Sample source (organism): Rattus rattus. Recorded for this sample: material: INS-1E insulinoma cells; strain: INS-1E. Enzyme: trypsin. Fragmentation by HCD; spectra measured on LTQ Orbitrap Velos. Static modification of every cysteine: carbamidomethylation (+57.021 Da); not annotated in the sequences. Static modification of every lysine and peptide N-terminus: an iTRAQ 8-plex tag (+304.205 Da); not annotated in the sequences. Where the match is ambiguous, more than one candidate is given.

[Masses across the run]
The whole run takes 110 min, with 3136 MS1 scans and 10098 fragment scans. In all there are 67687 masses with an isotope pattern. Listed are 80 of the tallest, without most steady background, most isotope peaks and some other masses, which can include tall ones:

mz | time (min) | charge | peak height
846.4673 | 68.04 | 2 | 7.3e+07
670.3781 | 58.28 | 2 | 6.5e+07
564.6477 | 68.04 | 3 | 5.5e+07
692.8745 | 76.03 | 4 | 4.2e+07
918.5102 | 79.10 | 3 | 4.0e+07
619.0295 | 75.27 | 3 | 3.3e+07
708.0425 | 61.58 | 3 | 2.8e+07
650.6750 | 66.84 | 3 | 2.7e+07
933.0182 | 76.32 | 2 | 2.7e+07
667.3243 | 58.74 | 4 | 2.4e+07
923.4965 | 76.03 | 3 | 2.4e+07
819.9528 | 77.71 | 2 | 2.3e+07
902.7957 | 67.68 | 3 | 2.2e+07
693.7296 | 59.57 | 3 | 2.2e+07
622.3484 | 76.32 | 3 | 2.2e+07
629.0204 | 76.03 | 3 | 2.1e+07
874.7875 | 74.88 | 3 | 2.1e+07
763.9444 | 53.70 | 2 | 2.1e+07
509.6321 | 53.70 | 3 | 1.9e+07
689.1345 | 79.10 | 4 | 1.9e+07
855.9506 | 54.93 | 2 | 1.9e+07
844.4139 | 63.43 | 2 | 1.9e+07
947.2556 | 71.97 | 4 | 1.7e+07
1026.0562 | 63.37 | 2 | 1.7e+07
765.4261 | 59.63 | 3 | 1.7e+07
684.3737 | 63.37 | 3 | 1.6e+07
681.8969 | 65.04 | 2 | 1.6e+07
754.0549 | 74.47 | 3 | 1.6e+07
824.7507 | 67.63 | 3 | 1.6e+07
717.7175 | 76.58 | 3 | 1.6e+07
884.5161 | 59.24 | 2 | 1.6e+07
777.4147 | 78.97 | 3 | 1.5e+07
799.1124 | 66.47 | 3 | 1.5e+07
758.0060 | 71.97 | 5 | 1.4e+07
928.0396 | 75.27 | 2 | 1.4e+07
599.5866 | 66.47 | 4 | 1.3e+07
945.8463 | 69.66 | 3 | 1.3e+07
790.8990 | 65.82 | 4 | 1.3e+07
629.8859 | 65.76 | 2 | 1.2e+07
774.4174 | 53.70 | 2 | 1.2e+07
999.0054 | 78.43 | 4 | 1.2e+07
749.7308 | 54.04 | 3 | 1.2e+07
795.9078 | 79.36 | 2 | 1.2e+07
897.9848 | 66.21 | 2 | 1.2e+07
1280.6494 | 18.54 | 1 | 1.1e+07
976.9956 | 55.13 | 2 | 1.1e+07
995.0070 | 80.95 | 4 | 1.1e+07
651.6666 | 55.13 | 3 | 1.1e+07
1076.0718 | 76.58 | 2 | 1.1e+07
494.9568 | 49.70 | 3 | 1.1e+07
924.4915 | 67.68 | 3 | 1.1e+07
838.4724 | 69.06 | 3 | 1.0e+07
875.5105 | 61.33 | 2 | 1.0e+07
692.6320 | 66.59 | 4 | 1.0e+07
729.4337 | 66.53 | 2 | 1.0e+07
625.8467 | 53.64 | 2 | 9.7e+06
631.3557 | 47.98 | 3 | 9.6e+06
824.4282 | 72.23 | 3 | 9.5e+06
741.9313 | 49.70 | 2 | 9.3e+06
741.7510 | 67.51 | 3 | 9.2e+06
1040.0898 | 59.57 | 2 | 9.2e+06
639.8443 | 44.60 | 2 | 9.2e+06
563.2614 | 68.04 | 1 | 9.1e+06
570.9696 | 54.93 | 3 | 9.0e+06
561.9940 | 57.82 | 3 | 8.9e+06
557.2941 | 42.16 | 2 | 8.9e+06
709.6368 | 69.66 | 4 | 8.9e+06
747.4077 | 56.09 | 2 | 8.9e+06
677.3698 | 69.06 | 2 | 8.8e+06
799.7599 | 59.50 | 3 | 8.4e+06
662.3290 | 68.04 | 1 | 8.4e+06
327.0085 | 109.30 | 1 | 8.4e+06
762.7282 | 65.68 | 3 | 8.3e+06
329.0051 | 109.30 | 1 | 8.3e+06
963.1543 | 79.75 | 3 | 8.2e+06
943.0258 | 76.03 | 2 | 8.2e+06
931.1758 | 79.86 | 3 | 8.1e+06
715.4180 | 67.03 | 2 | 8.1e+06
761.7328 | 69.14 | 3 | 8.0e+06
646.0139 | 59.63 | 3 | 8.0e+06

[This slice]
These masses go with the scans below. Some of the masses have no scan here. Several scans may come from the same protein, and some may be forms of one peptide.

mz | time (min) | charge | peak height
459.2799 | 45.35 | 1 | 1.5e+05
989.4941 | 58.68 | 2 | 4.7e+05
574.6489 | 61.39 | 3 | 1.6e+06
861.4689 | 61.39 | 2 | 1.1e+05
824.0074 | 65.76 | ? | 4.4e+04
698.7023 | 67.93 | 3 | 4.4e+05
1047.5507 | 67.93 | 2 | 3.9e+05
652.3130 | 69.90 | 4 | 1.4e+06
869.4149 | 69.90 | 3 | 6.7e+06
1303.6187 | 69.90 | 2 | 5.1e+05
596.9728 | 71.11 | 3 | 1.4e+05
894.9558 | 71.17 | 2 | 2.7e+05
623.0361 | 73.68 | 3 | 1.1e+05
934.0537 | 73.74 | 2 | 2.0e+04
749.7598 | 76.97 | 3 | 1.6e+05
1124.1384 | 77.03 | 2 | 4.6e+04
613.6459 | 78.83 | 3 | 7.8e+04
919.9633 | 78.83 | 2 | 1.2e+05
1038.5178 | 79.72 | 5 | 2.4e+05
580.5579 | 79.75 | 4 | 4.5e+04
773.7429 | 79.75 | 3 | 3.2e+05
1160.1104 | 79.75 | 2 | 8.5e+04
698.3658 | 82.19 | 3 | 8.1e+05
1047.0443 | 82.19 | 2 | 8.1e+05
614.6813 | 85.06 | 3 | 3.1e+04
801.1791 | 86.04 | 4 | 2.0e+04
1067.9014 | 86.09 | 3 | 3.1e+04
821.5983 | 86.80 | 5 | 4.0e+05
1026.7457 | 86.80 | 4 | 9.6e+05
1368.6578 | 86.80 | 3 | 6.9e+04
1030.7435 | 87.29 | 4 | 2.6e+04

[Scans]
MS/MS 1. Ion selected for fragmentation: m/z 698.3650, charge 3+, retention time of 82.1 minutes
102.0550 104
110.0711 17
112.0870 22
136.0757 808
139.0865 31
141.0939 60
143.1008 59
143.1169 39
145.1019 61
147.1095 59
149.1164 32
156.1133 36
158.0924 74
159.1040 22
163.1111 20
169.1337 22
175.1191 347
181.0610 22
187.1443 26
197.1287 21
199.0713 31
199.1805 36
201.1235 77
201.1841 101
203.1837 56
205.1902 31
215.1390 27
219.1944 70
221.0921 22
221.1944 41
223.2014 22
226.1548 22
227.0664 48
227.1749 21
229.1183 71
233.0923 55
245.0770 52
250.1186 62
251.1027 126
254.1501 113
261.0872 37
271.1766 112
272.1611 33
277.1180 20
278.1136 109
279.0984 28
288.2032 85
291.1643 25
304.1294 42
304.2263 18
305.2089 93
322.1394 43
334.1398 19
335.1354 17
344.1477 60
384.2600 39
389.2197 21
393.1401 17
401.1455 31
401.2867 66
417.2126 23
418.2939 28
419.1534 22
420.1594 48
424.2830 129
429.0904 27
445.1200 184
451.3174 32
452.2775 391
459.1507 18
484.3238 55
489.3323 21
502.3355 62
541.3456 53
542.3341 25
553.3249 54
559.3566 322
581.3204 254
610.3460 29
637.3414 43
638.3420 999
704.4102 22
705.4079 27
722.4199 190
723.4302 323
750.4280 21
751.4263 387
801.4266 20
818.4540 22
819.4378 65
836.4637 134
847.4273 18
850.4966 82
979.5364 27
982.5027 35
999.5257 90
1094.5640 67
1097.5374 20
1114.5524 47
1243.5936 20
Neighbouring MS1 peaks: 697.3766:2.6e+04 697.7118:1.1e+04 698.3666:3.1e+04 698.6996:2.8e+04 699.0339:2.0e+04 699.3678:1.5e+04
Suggested sequence: FEGIVEDYNYGTLLR
Certainty: very strong, 99%
Other candidates: none
Source protein: Polysaccharide biosynthesis domain containing 1 (Pbdc1, G3V6C3, Rattus norvegicus)
Explained peaks: imm(E) (102.06), imm(R-NH3) (112.09), imm(Y) (136.08), y1-NH3 (158.09), y1 (175.12), int TL-CO (187.14), int TL-H2O (197.13), int LL-CO (199.18), int VE-CO (201.12), int TL (215.14), int YG (221.09), int ED-H2O (227.07), int LL (227.17), int VE (229.12), int ED (245.08), int YN-CO (250.12), int DY-CO (251.10), int GTL-H2O (254.15), y2-NH3 (271.18), int GTL (272.16), int YN (278.11), int DY (279.10), y2 (288.20), int YGT-H2O (304.13), intact tag (305.21), int YGT (322.14), int NYG (335.14), int VED (344.15), y3-NH3 (384.26), int DYN (393.14), y3 (401.29), a1 (424.28), b1 (452.28), y4-H2O (484.32), y4 (502.34), y5-H2O (541.35), y5-NH3 (542.33), a2 (553.32), y5 (559.36), b2 (581.32), a3 (610.35), b3 (638.34), y6-H2O (704.41), y6 (722.42), a4 (723.43), b4 (751.43), y7-H2O (818.45), y7-NH3 (819.44), y7 (836.46), b5 (850.50), b6 (979.54), y8-NH3 (982.50), y8 (999.53), b7 (1094.56), y9-NH3 (1097.54), y9 (1114.55), y10 (1243.59)

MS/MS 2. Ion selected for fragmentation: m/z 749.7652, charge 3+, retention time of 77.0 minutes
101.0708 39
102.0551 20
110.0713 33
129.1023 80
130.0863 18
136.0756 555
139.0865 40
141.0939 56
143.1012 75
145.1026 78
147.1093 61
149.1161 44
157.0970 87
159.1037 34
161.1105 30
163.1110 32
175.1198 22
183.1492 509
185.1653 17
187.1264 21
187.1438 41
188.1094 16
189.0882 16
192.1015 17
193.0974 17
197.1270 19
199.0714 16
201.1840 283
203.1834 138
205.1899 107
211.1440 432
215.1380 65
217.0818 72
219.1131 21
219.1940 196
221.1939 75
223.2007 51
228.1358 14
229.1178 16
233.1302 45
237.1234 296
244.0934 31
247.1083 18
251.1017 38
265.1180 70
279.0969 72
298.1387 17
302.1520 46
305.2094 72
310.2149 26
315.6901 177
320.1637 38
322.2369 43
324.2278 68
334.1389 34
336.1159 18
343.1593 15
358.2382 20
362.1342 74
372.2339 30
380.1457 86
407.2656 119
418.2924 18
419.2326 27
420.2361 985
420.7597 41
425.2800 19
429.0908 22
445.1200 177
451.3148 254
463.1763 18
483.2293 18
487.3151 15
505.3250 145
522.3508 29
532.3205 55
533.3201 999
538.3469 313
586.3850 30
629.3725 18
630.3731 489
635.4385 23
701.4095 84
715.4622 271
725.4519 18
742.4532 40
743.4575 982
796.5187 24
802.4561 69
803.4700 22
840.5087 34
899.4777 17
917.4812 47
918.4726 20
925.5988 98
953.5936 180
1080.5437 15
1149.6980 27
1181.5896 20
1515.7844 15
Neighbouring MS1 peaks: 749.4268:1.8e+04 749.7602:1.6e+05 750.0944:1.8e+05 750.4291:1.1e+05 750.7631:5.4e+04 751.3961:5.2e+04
Suggested sequence: DLPIPIITYDTYSK
Certainty: strong, 90%
Other candidates: none
Source protein: Chimaerin (Chn2, A6K0U4, Rattus norvegicus)
Explained peaks: imm(Y) (136.08), int LP-CO (183.15), int IT-CO (187.14), int DT-CO (189.09), int IT-H2O (197.13), int DT-H2O (199.07), int LP (211.14), int IT (215.14), int DT (217.08), int TY-CO (237.12), int TY-H2O (247.11), int YS (251.10), int TY (265.12), int YD (279.10), intact tag (305.21), int LPI (324.23), int TYD-H2O (362.13), int TYD (380.15), b1 (420.24), int PIIT (425.28), y1 (451.31), a2 (505.33), b2 (533.32), y2 (538.35), b3 (630.37), y3 (701.41), a4 (715.46), b4-H2O (725.45), b4 (743.46), y4 (802.46), y4 13C (803.47), b5 (840.51), y5-H2O (899.48), y5 (917.48), y5 13C (918.47), a6 (925.60), b6 (953.59), y6 (1080.54), y7 (1181.59)

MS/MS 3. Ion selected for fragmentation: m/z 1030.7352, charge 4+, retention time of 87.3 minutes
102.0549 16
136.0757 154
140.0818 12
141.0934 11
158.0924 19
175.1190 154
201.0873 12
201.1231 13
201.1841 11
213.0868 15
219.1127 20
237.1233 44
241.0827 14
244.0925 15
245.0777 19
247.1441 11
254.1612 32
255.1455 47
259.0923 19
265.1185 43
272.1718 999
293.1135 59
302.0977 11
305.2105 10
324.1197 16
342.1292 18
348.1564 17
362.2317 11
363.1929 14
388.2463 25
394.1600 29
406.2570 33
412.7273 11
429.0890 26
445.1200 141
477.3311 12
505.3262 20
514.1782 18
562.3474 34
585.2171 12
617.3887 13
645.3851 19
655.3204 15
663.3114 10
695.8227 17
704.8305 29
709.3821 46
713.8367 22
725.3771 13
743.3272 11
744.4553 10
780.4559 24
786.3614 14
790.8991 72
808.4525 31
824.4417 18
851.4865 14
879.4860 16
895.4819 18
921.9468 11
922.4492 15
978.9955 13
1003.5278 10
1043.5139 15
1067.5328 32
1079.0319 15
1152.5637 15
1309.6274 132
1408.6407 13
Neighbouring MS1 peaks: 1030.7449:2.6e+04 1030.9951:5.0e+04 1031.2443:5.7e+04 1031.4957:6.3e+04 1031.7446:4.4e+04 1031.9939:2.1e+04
Suggested sequence: TVGM[Dioxidation]VAGDEETYEVFAELFDPVIQERHNGYDPR
Certainty: weak, 40%
Other candidates: none
Source protein: Creatine kinase U-type, mitochondrial (Ckmt1, P25809, Rattus norvegicus), if the peptide is right
Explained peaks: imm(E) (102.05), imm(Y) (136.08), y1-NH3 (158.09), y1 (175.12), int AE (201.09), int DP (213.09), int FA (219.11), int TY-CO (237.12), int EE-H2O (241.08), int AGD (244.09), int DE (245.08), int VF (247.14), y2-H2O (254.16), y2-NH3 (255.15), int EE (259.09), int TY (265.12), y2 (272.17), int YE (293.11), int GDE (302.10), intact tag (305.21), int FAE (348.16), int ETY (394.16), b1 (406.26), a2 (477.33), b2 (505.33), b3 (562.35), b4 (725.38), y13++ (790.90), b5 (824.44), b6 (895.48), y15++ (921.95), y15++ 13C (922.45), b8 (1067.53), b11-H2O (1408.64)

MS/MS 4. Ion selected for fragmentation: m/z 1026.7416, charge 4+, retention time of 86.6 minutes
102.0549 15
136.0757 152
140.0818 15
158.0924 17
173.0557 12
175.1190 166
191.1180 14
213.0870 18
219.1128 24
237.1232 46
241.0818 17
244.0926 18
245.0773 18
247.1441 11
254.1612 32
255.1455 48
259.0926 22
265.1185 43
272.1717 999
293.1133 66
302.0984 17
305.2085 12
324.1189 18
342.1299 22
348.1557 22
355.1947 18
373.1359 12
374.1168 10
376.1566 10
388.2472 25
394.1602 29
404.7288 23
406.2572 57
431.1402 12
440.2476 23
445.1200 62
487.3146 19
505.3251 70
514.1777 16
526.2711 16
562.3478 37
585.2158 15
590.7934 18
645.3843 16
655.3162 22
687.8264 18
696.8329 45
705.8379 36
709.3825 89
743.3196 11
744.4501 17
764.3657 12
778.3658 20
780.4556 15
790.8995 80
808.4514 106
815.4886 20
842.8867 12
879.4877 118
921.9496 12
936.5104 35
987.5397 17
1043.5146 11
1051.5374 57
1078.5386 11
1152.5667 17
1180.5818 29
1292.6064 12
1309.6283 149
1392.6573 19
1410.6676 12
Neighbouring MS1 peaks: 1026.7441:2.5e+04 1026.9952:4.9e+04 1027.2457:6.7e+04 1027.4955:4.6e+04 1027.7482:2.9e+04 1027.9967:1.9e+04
Suggested sequence: TVGM[Oxidation]VAGDEETYEVFAELFDPVIQERHNGYDPR
Certainty: very strong, 99%
Other candidates: none
Source protein: Creatine kinase U-type, mitochondrial (Ckmt1, P25809, Rattus norvegicus)
Explained peaks: imm(E) (102.05), imm(Y) (136.08), y1-NH3 (158.09), int GD (173.06), y1 (175.12), int FA-CO (191.12), int DP (213.09), int FA (219.11), int TY-CO (237.12), int EE-H2O (241.08), int AGD (244.09), int DE (245.08), int VF (247.14), y2-H2O (254.16), y2-NH3 (255.15), int EE (259.09), int TY (265.12), y2 (272.17), int YE (293.11), int GDE (302.10), intact tag (305.21), int FAE (348.16), int AGDE (373.14), int DEE (374.12), int ETY (394.16), b1 (406.26), int GDEE (431.14), b2-H2O (487.31), b2 (505.33), b3 (562.35), b4-CH4SO (645.38), b4 (709.38), b5-CH4SO (744.45), a5 (780.46), y13++ (790.90), b5 (808.45), b6-CH4SO (815.49), b6 (879.49), y15++ (921.95), b7 (936.51), b8-CH4SO (987.54), b8 (1051.54), y18++ (1078.54), b9 (1180.58), b10 (1309.63), b11-H2O (1392.66), b11 (1410.67)

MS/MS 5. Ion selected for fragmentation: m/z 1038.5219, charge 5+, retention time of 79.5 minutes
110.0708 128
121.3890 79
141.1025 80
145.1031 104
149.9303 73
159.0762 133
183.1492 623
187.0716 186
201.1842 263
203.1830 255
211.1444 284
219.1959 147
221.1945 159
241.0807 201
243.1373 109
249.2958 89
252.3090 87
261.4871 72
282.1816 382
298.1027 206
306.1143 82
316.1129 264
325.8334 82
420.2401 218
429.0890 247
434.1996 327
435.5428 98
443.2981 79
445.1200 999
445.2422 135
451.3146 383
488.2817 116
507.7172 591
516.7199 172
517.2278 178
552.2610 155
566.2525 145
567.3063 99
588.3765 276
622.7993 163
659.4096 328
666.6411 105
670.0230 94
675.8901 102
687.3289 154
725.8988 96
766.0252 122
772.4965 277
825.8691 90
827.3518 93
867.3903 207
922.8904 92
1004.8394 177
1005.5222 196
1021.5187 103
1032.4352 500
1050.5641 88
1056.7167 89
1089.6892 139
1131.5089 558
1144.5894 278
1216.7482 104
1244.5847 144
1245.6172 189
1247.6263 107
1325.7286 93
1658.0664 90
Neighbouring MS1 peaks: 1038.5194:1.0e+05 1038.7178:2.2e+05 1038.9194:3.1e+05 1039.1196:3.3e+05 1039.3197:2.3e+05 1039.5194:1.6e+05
Suggested sequence: DFCGTM[Oxidation]VIEGEEAPIAYTLDDTKPDGSCAAIM[Oxidation]GFILAHK
Certainty: strong, 90%
Other candidates: none
Source protein: Amine oxidase [flavin-containing] B (Maob, P19643, Rattus norvegicus)
Explained peaks: imm(H) (110.07), int API (282.18), int EGE-H2O (298.10), int GTM[Oxidation] (306.11), int EGE (316.11), b1 (420.24), y5++ (443.30), int PIAY (445.24), y1 (451.31), b2 (567.31), y2 (588.38), y3 (659.41), y16+++ (670.02), y4 (772.50), b5-H2O (867.39), b6 (1032.44), y7 (1089.69), b7 (1131.51), b8 (1244.58)

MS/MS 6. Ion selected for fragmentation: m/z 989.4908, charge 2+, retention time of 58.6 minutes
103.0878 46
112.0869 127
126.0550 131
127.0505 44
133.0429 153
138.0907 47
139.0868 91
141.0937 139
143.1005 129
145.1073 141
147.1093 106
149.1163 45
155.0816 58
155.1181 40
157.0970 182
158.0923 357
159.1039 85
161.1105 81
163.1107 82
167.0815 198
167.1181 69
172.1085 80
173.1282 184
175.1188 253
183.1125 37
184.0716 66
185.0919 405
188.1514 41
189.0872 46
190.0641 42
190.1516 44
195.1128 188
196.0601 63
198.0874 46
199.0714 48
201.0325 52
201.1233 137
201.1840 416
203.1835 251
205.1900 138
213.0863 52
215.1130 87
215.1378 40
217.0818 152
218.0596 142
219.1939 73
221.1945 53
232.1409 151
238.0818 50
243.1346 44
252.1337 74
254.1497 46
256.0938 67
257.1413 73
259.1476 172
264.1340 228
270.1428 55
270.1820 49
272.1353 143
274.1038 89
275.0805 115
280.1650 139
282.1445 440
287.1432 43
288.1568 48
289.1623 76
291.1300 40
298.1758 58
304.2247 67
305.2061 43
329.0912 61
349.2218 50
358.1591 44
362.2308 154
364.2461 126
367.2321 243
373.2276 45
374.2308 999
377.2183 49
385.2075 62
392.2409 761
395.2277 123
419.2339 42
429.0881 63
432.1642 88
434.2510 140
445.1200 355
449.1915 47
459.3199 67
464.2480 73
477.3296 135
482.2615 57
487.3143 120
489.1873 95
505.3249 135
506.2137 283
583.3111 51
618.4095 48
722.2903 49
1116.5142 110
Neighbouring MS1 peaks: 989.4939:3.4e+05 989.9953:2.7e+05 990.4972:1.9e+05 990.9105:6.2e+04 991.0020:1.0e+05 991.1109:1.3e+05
Suggested sequence: SILEDPPSISEGCGGR
Certainty: very strong, 99%
Other candidates: none
Source protein: Integrator complex subunit 13 (Ints13, A0A8I5ZWB2, Rattus norvegicus)
Explained peaks: imm(R-NH3) (112.09), imm(C(cam)) (133.04), y1-NH3 (158.09), y1 (175.12), y2-NH3 (215.11), y2 (232.14), int SEG-H2O (256.09), int PPS-H2O (264.13), int SIS-H2O (270.14), y3-NH3 (272.14), int SEG (274.10), int GCG (275.08), int PSI-H2O (280.17), int PPS (282.14), int SIS (288.16), y3 (289.16), int PSI (298.18), int LED (358.16), a1 (364.25), int PSIS (385.21), b1 (392.24), int PPSI (395.23), y4-NH3 (432.16), y4 (449.19), a2 (477.33), int PPSIS (482.26), b2-H2O (487.31), y5-NH3 (489.19), b2 (505.32), y5 (506.21), b3 (618.41), y7 (722.29), y11 (1116.51)

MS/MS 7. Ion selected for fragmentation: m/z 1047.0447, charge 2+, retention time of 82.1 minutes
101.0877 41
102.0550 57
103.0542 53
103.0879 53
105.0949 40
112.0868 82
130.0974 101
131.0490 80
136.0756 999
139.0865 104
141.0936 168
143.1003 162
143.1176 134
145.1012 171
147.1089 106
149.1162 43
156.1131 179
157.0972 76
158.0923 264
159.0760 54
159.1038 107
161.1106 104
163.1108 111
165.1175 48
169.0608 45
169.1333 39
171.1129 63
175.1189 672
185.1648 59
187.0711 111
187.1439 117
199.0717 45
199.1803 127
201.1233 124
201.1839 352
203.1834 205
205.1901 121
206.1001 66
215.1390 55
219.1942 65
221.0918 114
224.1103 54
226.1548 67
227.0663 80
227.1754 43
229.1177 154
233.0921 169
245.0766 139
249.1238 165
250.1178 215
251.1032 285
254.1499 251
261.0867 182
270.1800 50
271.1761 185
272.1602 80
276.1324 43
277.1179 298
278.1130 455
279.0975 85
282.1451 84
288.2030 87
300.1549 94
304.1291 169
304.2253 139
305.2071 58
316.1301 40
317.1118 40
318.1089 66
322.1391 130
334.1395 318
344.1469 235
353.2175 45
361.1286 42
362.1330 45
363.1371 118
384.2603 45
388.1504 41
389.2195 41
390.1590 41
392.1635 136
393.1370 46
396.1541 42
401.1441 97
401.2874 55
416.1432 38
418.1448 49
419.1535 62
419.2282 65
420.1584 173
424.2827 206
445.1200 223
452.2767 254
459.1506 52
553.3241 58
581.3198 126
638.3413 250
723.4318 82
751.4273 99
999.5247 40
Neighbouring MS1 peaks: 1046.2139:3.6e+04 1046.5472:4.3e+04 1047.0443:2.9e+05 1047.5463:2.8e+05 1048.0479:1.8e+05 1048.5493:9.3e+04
Same neutral mass as scan 1, in a different charge state and at about the same time. Shared peaks include that scan's b1, b2, b3, b4, y1, y2, y3 and y8.
Suggested sequence: FEGIVEDYNYGTLLR
Certainty: very strong, 99%
Other candidates: none
Source protein: Polysaccharide biosynthesis domain containing 1 (Pbdc1, G3V6C3, Rattus norvegicus)
Explained peaks: imm(E) (102.06), imm(R-NH3) (112.09), imm(Y) (136.08), y1-NH3 (158.09), y1 (175.12), int GTL-H2O (254.15), int GIV (270.18), y2-NH3 (271.18), int GTL (272.16), int EGI-H2O (282.15), y2 (288.20), int EGI (300.15), int YGT-H2O (304.13), intact tag (305.21), int YGT (322.14), int VED (344.15), y3-NH3 (384.26), int DYN (393.14), y3 (401.29), a1 (424.28), b1 (452.28), a2 (553.32), b2 (581.32), b3 (638.34), a4 (723.43), b4 (751.43), y8 (999.52)

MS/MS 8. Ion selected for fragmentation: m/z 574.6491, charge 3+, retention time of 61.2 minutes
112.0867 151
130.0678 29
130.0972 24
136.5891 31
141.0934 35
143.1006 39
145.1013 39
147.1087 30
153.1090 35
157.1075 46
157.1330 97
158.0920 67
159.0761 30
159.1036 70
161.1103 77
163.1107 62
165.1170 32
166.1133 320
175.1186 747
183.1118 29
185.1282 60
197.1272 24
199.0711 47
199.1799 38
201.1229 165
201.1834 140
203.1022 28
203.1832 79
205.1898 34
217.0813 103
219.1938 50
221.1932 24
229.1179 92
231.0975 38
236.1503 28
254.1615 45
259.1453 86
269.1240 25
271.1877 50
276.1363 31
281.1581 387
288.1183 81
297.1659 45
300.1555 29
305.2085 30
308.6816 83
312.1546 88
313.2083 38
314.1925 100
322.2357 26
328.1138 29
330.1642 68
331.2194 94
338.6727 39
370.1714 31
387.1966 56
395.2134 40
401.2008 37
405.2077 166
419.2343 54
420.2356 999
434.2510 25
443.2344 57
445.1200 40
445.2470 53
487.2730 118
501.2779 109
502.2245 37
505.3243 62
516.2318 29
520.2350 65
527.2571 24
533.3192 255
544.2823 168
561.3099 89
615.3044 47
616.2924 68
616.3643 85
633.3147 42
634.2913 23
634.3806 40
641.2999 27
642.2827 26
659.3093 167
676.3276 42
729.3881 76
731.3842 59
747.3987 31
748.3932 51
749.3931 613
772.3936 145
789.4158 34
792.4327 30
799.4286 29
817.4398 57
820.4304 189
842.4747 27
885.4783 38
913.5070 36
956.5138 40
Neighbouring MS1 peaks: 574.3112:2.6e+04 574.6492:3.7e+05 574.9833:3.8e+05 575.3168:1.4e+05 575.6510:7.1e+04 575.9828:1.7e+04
Suggested sequence: DLTDALLDTERR
Certainty: very strong, 99%
Other candidates: none
Source protein: Autophagy related 2A (Atg2a, A0A8I6A310, Rattus norvegicus)
Explained peaks: imm(R-NH3) (112.09), y1-H2O (157.11), int AL-CO (157.13), y1-NH3 (158.09), y2++ (166.11), y1 (175.12), int AL (185.13), int TD-H2O (199.07), int LD-CO (201.12), int TE-CO (203.10), int TD (217.08), int LD (229.12), int TE (231.10), y4++ (281.16), int TDA (288.12), int DAL (300.16), intact tag (305.21), y2-H2O (313.21), y2-NH3 (314.19), y5-NH3++ (330.16), y2 (331.22), y5++ (338.67), int TER (387.20), y6++ (395.21), int LTDA (401.20), b1 (420.24), y3-NH3 (443.23), y8++ (487.27), int DTER (502.22), a2 (505.32), b2 (533.32), y4-NH3 (544.28), y4 (561.31), b3-H2O (616.36), b3 (634.38), y5-NH3 (659.31), y5 (676.33), b4-H2O (731.38), b4 (749.39), y6-NH3 (772.39), y6 (789.42), a5 (792.43), b5 (820.43), y7-NH3 (885.48), y8-NH3 (956.51)

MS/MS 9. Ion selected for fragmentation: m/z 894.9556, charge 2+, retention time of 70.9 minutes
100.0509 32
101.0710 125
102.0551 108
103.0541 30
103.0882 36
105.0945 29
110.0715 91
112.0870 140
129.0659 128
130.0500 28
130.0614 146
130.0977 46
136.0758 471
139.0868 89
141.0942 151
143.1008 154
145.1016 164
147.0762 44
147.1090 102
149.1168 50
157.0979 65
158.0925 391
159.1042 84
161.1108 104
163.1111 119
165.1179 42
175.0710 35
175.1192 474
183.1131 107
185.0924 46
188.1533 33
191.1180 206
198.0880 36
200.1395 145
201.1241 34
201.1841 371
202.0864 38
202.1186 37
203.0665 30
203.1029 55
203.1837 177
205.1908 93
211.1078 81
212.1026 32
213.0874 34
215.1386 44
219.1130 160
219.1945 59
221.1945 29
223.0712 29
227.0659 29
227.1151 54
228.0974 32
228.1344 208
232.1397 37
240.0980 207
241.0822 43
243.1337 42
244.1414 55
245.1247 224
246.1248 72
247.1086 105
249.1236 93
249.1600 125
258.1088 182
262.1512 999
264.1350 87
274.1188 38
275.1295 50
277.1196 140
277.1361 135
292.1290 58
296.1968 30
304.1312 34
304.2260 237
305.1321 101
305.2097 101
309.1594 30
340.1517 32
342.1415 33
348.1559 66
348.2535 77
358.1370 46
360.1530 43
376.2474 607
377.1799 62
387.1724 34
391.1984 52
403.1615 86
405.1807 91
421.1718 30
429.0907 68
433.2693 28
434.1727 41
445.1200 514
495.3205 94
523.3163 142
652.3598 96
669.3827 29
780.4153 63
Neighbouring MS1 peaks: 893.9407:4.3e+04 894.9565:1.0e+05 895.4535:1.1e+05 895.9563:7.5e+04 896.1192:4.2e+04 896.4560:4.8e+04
Suggested sequence: AFEQYLNLEDSR
Certainty: very strong, 99%
Other candidates: none
Source protein: TBC1 domain family member 7 (Tbc1d7, A0ABK0M1L8, Rattus norvegicus)
Explained peaks: imm(Q) (101.07), imm(E) (102.06), imm(R-NH3) (112.09), imm(Y) (136.08), y1-NH3 (158.09), y1 (175.12), y2-H2O (244.14), y2-NH3 (245.12), y2-NH3 13C (246.12), y2 (262.15), intact tag (305.21), a1 (348.25), y3-NH3 (360.15), b1 (376.25), y3 (377.18), int FEQ-H2O (387.17), int YLN (391.20), int EQY-H2O (403.16), int FEQ (405.18), int EQY (421.17), a2 (495.32), b2 (523.32), b3 (652.36), b4 (780.42)

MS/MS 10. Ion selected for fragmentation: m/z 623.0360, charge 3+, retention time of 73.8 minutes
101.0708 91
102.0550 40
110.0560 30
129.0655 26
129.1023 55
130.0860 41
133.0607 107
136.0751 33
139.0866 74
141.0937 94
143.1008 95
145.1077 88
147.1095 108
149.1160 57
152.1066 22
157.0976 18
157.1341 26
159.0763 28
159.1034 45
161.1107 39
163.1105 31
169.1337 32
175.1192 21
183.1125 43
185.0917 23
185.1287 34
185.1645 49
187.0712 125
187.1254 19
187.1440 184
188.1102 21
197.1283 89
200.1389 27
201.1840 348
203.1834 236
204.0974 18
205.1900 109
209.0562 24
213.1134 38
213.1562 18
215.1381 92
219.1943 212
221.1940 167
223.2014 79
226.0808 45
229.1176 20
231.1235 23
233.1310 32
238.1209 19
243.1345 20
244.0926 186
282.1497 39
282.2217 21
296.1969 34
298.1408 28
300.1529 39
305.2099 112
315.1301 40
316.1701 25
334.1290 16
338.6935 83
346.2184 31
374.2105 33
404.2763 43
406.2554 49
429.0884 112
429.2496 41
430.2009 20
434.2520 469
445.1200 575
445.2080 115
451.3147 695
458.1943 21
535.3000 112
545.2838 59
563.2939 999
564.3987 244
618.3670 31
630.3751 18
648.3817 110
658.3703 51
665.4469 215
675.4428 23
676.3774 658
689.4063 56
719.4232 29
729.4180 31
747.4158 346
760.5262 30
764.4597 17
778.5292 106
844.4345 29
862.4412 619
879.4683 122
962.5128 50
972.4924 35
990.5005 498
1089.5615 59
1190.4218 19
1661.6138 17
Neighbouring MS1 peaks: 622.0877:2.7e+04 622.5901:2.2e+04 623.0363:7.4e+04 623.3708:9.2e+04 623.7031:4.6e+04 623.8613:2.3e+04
Suggested sequence: EELADQVLTLK
Certainty: very strong, 99%
Other candidates: none
Source protein: E3 ubiquitin protein ligase (Rnf20, D3ZYQ9, Rattus norvegicus)
Explained peaks: imm(Q) (101.07), imm(E) (102.06), int LA-CO (157.13), int AD-CO (159.08), int LA (185.13), int VL-CO (185.16), int AD (187.07), int LT-CO (187.14), int LT-H2O (197.13), int VL (213.16), int LT (215.14), int EL (243.13), int DQ (244.09), int LAD (300.15), intact tag (305.21), int ADQ (315.13), a1 (406.26), b1 (434.25), y1 (451.31), a2 (535.30), b2-H2O (545.28), b2 (563.29), y2 (564.40), a3 (648.38), b3-H2O (658.37), y3 (665.45), b3 (676.38), a4 (719.42), b4 (747.42), y4-H2O (760.53), y4 (778.53), b5-H2O (844.43), b5 (862.44), a6 (962.51), b6-H2O (972.49), b6 (990.50), b7 (1089.56)

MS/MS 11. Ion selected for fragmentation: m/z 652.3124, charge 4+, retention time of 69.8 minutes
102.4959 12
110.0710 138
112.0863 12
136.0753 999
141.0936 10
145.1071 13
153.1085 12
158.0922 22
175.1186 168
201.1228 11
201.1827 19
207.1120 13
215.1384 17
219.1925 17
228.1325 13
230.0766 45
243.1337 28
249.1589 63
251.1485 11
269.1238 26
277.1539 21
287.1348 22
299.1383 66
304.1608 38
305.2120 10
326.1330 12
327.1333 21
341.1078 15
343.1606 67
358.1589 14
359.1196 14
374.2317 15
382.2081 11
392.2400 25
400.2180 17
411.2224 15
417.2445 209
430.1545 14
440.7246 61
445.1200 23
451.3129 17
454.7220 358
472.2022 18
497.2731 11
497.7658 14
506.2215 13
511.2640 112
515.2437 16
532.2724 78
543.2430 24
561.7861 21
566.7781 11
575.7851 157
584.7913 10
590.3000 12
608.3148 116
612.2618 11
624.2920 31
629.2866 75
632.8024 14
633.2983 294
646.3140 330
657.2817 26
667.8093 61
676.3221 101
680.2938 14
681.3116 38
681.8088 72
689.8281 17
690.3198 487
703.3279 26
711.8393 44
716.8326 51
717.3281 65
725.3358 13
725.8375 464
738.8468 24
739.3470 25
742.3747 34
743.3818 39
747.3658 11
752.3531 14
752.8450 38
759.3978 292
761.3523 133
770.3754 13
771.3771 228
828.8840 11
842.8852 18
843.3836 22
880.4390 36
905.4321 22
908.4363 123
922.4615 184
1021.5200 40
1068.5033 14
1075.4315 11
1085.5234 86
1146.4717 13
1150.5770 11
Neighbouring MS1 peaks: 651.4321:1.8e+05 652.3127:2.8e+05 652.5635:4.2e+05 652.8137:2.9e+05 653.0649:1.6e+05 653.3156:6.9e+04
Suggested sequence: SSEYHLEDNAAYYLNDLER
Certainty: very strong, 99%
Other candidates: none
Source protein: Guanine nucleotide-binding protein G(z) subunit alpha (Gnaz, P19627, Rattus norvegicus)
Explained peaks: imm(H) (110.07), imm(R-NH3) (112.09), imm(Y) (136.08), y1-NH3 (158.09), y1 (175.12), int LE-CO (215.14), int LN (228.13), int DN (230.08), int LE (243.13), int YL-CO (249.16), int HL (251.15), int YL (277.15), y2-NH3 (287.13), int YY-CO (299.14), y2 (304.16), intact tag (305.21), int YY (327.13), int EDN-H2O (341.11), int LND (343.16), int LED (358.16), int EDN (359.12), b1 (392.24), y3-NH3 (400.22), y3 (417.24), int EDNA (430.15), b5++ (454.72), int LEDN (472.20), int YLND (506.22), b6++ (511.26), y4-NH3 (515.24), y4 (532.27), b7-H2O++ (566.78), b7++ (575.79), b3-H2O (590.30), b3 (608.31), b8-H2O++ (624.29), y5-NH3 (629.29), b8++ (633.30), y5 (646.31), b9-H2O++ (681.31), b9-NH3++ (681.81), b9++ (690.32), b10-H2O++ (716.83), b10-NH3++ (717.33), b10++ (725.84), y6-NH3 (742.37), a4 (743.38), b11-H2O++ (752.35), b11-NH3++ (752.85), y6 (759.40), b11++ (761.35), b4 (771.38), b12++ (842.89), b12++ 13C (843.38), a5 (880.44), y7-NH3 (905.43), b5 (908.44), y7 (922.46), b6 (1021.52), y8-NH3 (1068.50), y8 (1085.52), b7 (1150.58)

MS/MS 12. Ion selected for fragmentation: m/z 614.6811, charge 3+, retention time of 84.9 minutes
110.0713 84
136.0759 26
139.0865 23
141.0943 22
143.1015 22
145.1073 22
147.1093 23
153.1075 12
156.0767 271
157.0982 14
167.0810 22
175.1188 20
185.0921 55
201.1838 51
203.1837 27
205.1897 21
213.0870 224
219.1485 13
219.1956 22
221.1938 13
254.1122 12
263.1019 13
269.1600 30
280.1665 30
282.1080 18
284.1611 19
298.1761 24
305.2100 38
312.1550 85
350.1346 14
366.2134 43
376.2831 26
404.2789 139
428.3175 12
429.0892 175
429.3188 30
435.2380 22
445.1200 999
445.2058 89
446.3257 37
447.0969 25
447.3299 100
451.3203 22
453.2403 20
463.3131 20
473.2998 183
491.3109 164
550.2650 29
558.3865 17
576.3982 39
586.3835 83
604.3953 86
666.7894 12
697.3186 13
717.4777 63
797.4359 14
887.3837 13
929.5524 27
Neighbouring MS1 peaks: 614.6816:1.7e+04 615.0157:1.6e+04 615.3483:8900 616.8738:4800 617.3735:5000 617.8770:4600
Suggested sequence: VSILPDVVFDSPLH
Certainty: very strong, 99%
Other candidates: none
Source protein: Suppressor of fused homolog (Sufu, Q4V8C6, Rattus norvegicus)
Explained peaks: imm(H) (110.07), y1 (156.08), y2 (269.16), int SPL-H2O (280.17), int SPL (298.18), intact tag (305.21), int PDV (312.16), int FDS (350.13), y3 (366.21), a1 (376.28), b1 (404.28), y4-H2O (435.24), y4 (453.24), a2 (463.31), b2-H2O (473.30), b2 (491.31), y5-H2O (550.27), a3 (576.40), b3-H2O (586.38), b3 (604.40), b4 (717.48), b6 (929.55)

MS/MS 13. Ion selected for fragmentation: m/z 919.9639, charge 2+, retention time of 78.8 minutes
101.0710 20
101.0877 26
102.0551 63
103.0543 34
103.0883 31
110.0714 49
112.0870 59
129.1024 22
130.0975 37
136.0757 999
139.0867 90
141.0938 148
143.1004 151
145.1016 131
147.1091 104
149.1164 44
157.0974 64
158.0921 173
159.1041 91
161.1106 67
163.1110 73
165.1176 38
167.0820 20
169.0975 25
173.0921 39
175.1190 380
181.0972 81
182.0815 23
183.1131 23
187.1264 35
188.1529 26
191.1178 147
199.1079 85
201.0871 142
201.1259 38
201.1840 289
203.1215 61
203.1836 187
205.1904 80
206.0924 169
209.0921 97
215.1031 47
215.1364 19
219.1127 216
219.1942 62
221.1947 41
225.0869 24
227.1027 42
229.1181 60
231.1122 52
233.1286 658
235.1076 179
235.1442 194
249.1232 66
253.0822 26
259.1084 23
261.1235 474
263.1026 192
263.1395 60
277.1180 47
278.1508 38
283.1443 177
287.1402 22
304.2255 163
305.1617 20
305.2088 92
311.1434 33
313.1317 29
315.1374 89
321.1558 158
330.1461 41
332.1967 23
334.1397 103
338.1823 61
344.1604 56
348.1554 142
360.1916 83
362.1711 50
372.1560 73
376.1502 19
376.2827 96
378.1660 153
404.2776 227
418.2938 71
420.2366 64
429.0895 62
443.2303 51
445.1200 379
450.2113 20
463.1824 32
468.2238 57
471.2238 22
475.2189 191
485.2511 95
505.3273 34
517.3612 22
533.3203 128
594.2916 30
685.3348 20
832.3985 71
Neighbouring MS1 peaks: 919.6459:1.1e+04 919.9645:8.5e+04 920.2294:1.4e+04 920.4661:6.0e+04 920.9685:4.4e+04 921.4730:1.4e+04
Suggested sequence: VEPYVDFAEFYR
Certainty: very strong, 99%
Other candidates: none
Source protein: TGF-beta activated kinase 1/MAP3K7 binding protein 1 (Tab1, A0A0U1RRU5, Rattus norvegicus)
Explained peaks: imm(E) (102.06), imm(R-NH3) (112.09), imm(Y) (136.08), y1-NH3 (158.09), y1 (175.12), intact tag (305.21), y2-NH3 (321.16), int FAE-H2O (330.15), int DFA (334.14), y2 (338.18), int FAE (348.16), int PYV (360.19), int VDF (362.17), a1 (376.28), int YVD (378.17), b1 (404.28), int DFAE (463.18), y3-NH3 (468.22), int PYVD (475.22), y3 (485.25), a2 (505.33), b2 (533.32), y5 (685.33), y6 (832.40)

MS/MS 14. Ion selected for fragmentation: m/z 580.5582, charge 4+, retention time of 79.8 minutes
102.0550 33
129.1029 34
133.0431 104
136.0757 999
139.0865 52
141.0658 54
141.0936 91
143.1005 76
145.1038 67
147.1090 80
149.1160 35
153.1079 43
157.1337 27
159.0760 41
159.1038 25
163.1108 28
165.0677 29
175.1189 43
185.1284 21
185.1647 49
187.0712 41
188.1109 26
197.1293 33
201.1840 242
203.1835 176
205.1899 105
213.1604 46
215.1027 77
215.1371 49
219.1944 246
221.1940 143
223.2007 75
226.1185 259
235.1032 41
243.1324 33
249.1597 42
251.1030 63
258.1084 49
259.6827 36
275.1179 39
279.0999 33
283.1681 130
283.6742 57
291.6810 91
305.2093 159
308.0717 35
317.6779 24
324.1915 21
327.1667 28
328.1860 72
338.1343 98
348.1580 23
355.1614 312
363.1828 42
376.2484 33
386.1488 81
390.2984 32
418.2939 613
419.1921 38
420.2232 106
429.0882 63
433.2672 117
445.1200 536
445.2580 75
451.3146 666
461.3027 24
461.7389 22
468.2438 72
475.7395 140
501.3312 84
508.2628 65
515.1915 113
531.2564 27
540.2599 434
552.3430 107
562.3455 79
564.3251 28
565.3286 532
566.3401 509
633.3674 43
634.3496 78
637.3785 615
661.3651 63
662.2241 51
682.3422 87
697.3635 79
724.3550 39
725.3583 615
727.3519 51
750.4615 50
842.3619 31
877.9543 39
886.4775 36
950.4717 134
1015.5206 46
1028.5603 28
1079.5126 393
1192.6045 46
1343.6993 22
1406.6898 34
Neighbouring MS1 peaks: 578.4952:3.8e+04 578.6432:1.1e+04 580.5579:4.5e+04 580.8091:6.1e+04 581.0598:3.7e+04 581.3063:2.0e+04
Suggested sequence: LM[Oxidation]CPQEIVDYIADK
Certainty: very strong, 99%
Other candidates: none
Source protein: Acyl carrier protein (Ndufab1, A6I8V9, Rattus norvegicus)
Explained peaks: imm(E) (102.06), imm(C(cam)) (133.04), imm(Y) (136.08), int IA-CO (157.13), int AD-CO (159.08), int IA (185.13), int IV-CO (185.16), int AD (187.07), int IV (213.16), int VD (215.10), int EI-CO (215.14), int PQ (226.12), int EI (243.13), int DY-CO (251.10), int QE (258.11), int DY (279.10), y2++ (283.67), intact tag (305.21), int M[Oxidation]C (308.07), int IVD (328.19), int PQE (355.16), int CPQ (386.15), a1 (390.30), b1 (418.29), y1 (451.31), int PQEI (468.24), b2-CH4SO (501.33), int CPQE (515.19), b2 (565.33), y2 (566.34), y3 (637.38), b3-CH4SO (661.37), int PQEIVD (682.34), a3 (697.36), b3 (725.36), y4 (750.46), y12++ (877.95), b5-CH4SO (886.48), b5 (950.47), b6-CH4SO (1015.52), y6 (1028.56), b6 (1079.51), b7 (1192.60), b9 (1406.69)

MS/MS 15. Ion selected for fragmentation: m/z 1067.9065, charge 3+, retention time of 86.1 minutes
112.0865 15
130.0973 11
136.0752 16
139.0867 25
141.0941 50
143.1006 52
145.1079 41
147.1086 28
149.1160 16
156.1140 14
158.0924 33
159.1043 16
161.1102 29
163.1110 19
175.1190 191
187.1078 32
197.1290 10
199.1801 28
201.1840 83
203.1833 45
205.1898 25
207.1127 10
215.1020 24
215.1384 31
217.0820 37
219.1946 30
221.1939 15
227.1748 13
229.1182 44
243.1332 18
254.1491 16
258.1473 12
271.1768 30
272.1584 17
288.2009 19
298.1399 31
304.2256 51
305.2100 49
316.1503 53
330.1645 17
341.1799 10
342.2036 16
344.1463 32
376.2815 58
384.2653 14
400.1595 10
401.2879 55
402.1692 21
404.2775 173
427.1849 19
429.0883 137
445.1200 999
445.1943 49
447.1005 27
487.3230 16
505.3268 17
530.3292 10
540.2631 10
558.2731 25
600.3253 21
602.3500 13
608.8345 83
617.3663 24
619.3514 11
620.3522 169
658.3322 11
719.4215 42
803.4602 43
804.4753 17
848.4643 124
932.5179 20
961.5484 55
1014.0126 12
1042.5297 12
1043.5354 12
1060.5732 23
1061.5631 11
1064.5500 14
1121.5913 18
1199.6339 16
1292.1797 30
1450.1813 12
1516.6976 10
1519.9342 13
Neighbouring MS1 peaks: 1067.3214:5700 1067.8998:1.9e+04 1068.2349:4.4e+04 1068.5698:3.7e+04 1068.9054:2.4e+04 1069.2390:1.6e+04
Suggested sequence: VTDVELITGLSFYQDRQESVSELLR
Certainty: very strong, 99%
Other candidates: none
Source protein: Ectonucleotide pyrophosphatase/phosphodiesterase family member 1 (Enpp1, Q924C3, Rattus norvegicus)
Explained peaks: imm(R-NH3) (112.09), imm(Y) (136.08), y1-NH3 (158.09), y1 (175.12), int ITG-H2O (254.15), int GLS (258.15), y2-NH3 (271.18), int ITG (272.16), y2 (288.20), int TDV-H2O (298.14), intact tag (305.21), int TDV (316.15), int SEL (330.16), int VEL (342.20), int DVE (344.15), a1 (376.28), y3-NH3 (384.27), y3 (401.29), b1 (404.28), int TDVE (445.19), b2-H2O (487.32), b2 (505.33), y4 (530.33), y5-NH3 (600.33), b3-H2O (602.35), y10++ (608.83), y5 (617.37), b3 (620.35), b4 (719.42), y7 (803.46), y7 13C (804.48), b5 (848.46), y8 (932.52), b6 (961.55), y17++ (1014.01), y9-NH3 (1043.54), y9 (1060.57), y9 13C (1061.56), y18++ (1064.55), y10-NH3 (1199.63)

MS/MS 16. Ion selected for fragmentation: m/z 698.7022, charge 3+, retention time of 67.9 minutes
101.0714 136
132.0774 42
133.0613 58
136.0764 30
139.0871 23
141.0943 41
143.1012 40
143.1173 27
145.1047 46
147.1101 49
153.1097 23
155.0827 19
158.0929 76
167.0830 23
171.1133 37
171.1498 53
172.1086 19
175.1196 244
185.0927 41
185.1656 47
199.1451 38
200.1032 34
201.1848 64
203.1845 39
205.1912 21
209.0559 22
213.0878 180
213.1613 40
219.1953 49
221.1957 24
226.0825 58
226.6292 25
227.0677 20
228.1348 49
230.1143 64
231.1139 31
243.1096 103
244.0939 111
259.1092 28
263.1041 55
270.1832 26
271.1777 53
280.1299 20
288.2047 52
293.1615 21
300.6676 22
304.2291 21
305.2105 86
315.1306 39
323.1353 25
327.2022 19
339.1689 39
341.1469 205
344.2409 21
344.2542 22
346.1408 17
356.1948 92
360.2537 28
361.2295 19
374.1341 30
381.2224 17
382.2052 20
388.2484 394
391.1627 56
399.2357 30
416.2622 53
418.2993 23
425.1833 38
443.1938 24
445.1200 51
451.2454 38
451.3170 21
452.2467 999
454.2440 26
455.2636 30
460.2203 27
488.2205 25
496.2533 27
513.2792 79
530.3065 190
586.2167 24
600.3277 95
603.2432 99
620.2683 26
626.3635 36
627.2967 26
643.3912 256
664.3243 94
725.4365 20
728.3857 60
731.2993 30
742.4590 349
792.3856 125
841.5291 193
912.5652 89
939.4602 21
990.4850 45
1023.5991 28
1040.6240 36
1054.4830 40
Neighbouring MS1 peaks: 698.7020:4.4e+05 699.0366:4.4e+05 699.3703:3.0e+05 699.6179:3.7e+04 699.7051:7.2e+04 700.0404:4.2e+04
Suggested sequence: M[Oxidation]PDQFDQAVVLNQLR
Certainty: very strong, 99%
Other candidates: none
Source protein: Unconventional myosin-X (Myo10, D3ZJP6, Rattus norvegicus)
Explained peaks: imm(Q) (101.07), int AV-CO (143.12), y1-NH3 (158.09), int AV (171.11), int VV-CO (171.15), int QA-CO (172.11), y1 (175.12), int PD-CO (185.09), int VL-CO (185.17), int VV (199.15), int QA (200.10), int PD (213.09), int VL (213.16), int LN (228.13), int NQ (243.11), int DQ (244.09), int FD (263.10), int AVV (270.18), y2-NH3 (271.18), y2 (288.20), intact tag (305.21), int DQA (315.13), int VLN (327.20), int PDQ (341.15), int LNQ (356.19), int DQF (391.16), y3-NH3 (399.24), y3 (416.26), b1 (452.25), int VLNQ (455.26), int PDQF (488.22), y4-NH3 (513.28), y4 (530.31), b3-CH4SO (600.33), int PDQFD (603.24), y5-NH3 (626.36), y5 (643.39), b3 (664.32), y6-NH3 (725.44), b4-CH4SO (728.39), int PDQFDQ (731.30), y6 (742.46), b4 (792.39), y7 (841.53), y8 (912.57), b5 (939.46), b6-CH4SO (990.49), y9-NH3 (1023.60), y9 (1040.62), b6 (1054.48)

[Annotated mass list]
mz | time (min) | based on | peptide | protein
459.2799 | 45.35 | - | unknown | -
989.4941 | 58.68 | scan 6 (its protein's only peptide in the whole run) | SILEDPPSISEGCGGR | Ints13 (rests on one peptide)
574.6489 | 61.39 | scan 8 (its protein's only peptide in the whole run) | DLTDALLDTERR | Atg2a (rests on one peptide)
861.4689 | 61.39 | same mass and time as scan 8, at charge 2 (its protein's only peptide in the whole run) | DLTDALLDTERR | Atg2a (rests on one peptide)
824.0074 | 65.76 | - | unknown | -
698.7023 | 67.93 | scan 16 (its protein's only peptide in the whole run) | M[Oxidation]PDQFDQAVVLNQLR | Myo10 (rests on one peptide)
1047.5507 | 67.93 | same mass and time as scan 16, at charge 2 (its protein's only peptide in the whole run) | M[Oxidation]PDQFDQAVVLNQLR | Myo10 (rests on one peptide)
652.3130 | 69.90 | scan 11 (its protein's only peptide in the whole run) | SSEYHLEDNAAYYLNDLER | Gnaz (rests on one peptide)
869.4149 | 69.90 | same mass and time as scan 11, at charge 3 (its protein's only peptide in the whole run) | SSEYHLEDNAAYYLNDLER | Gnaz (rests on one peptide)
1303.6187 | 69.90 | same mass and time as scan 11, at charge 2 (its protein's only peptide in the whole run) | SSEYHLEDNAAYYLNDLER | Gnaz (rests on one peptide)
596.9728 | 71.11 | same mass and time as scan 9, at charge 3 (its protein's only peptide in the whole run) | AFEQYLNLEDSR | Tbc1d7 (rests on one peptide)
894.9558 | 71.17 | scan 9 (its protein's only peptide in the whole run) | AFEQYLNLEDSR | Tbc1d7 (rests on one peptide)
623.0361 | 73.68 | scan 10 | EELADQVLTLK | Rnf20
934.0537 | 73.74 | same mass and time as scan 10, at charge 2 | EELADQVLTLK | Rnf20
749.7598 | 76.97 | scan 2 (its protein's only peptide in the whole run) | DLPIPIITYDTYSK | Chn2 (rests on one peptide)
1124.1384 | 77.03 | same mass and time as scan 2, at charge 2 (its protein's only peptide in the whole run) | DLPIPIITYDTYSK | Chn2 (rests on one peptide)
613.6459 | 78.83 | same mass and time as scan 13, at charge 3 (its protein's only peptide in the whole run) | VEPYVDFAEFYR | Tab1 (rests on one peptide)
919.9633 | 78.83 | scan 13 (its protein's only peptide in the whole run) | VEPYVDFAEFYR | Tab1 (rests on one peptide)
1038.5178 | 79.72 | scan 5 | DFCGTM[Oxidation]VIEGEEAPIAYTLDDTKPDGSCAAIM[Oxidation]GFILAHK | Maob
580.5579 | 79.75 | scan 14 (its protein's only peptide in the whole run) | LM[Oxidation]CPQEIVDYIADK | Ndufab1 (rests on one peptide)
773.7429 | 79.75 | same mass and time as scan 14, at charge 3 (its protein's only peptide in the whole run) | LM[Oxidation]CPQEIVDYIADK | Ndufab1 (rests on one peptide)
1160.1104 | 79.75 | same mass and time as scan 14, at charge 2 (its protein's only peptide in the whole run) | LM[Oxidation]CPQEIVDYIADK | Ndufab1 (rests on one peptide)
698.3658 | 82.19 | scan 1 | FEGIVEDYNYGTLLR | Pbdc1
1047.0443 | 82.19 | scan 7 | FEGIVEDYNYGTLLR | Pbdc1
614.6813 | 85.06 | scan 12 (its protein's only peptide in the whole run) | VSILPDVVFDSPLH | Sufu (rests on one peptide)
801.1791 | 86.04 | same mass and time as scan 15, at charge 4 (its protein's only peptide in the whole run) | VTDVELITGLSFYQDRQESVSELLR | Enpp1 (rests on one peptide)
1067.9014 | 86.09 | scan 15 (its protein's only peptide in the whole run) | VTDVELITGLSFYQDRQESVSELLR | Enpp1 (rests on one peptide)
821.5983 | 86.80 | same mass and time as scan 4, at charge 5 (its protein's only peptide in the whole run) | TVGM[Oxidation]VAGDEETYEVFAELFDPVIQERHNGYDPR | Ckmt1 (rests on one peptide)
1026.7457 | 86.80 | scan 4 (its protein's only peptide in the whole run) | TVGM[Oxidation]VAGDEETYEVFAELFDPVIQERHNGYDPR | Ckmt1 (rests on one peptide)
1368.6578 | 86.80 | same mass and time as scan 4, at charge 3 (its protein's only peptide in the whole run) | TVGM[Oxidation]VAGDEETYEVFAELFDPVIQERHNGYDPR | Ckmt1 (rests on one peptide)
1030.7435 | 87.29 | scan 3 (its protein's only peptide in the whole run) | TVGM[Dioxidation]VAGDEETYEVFAELFDPVIQERHNGYDPR (only a guess) | Ckmt1, if the peptide is right (rests on one peptide)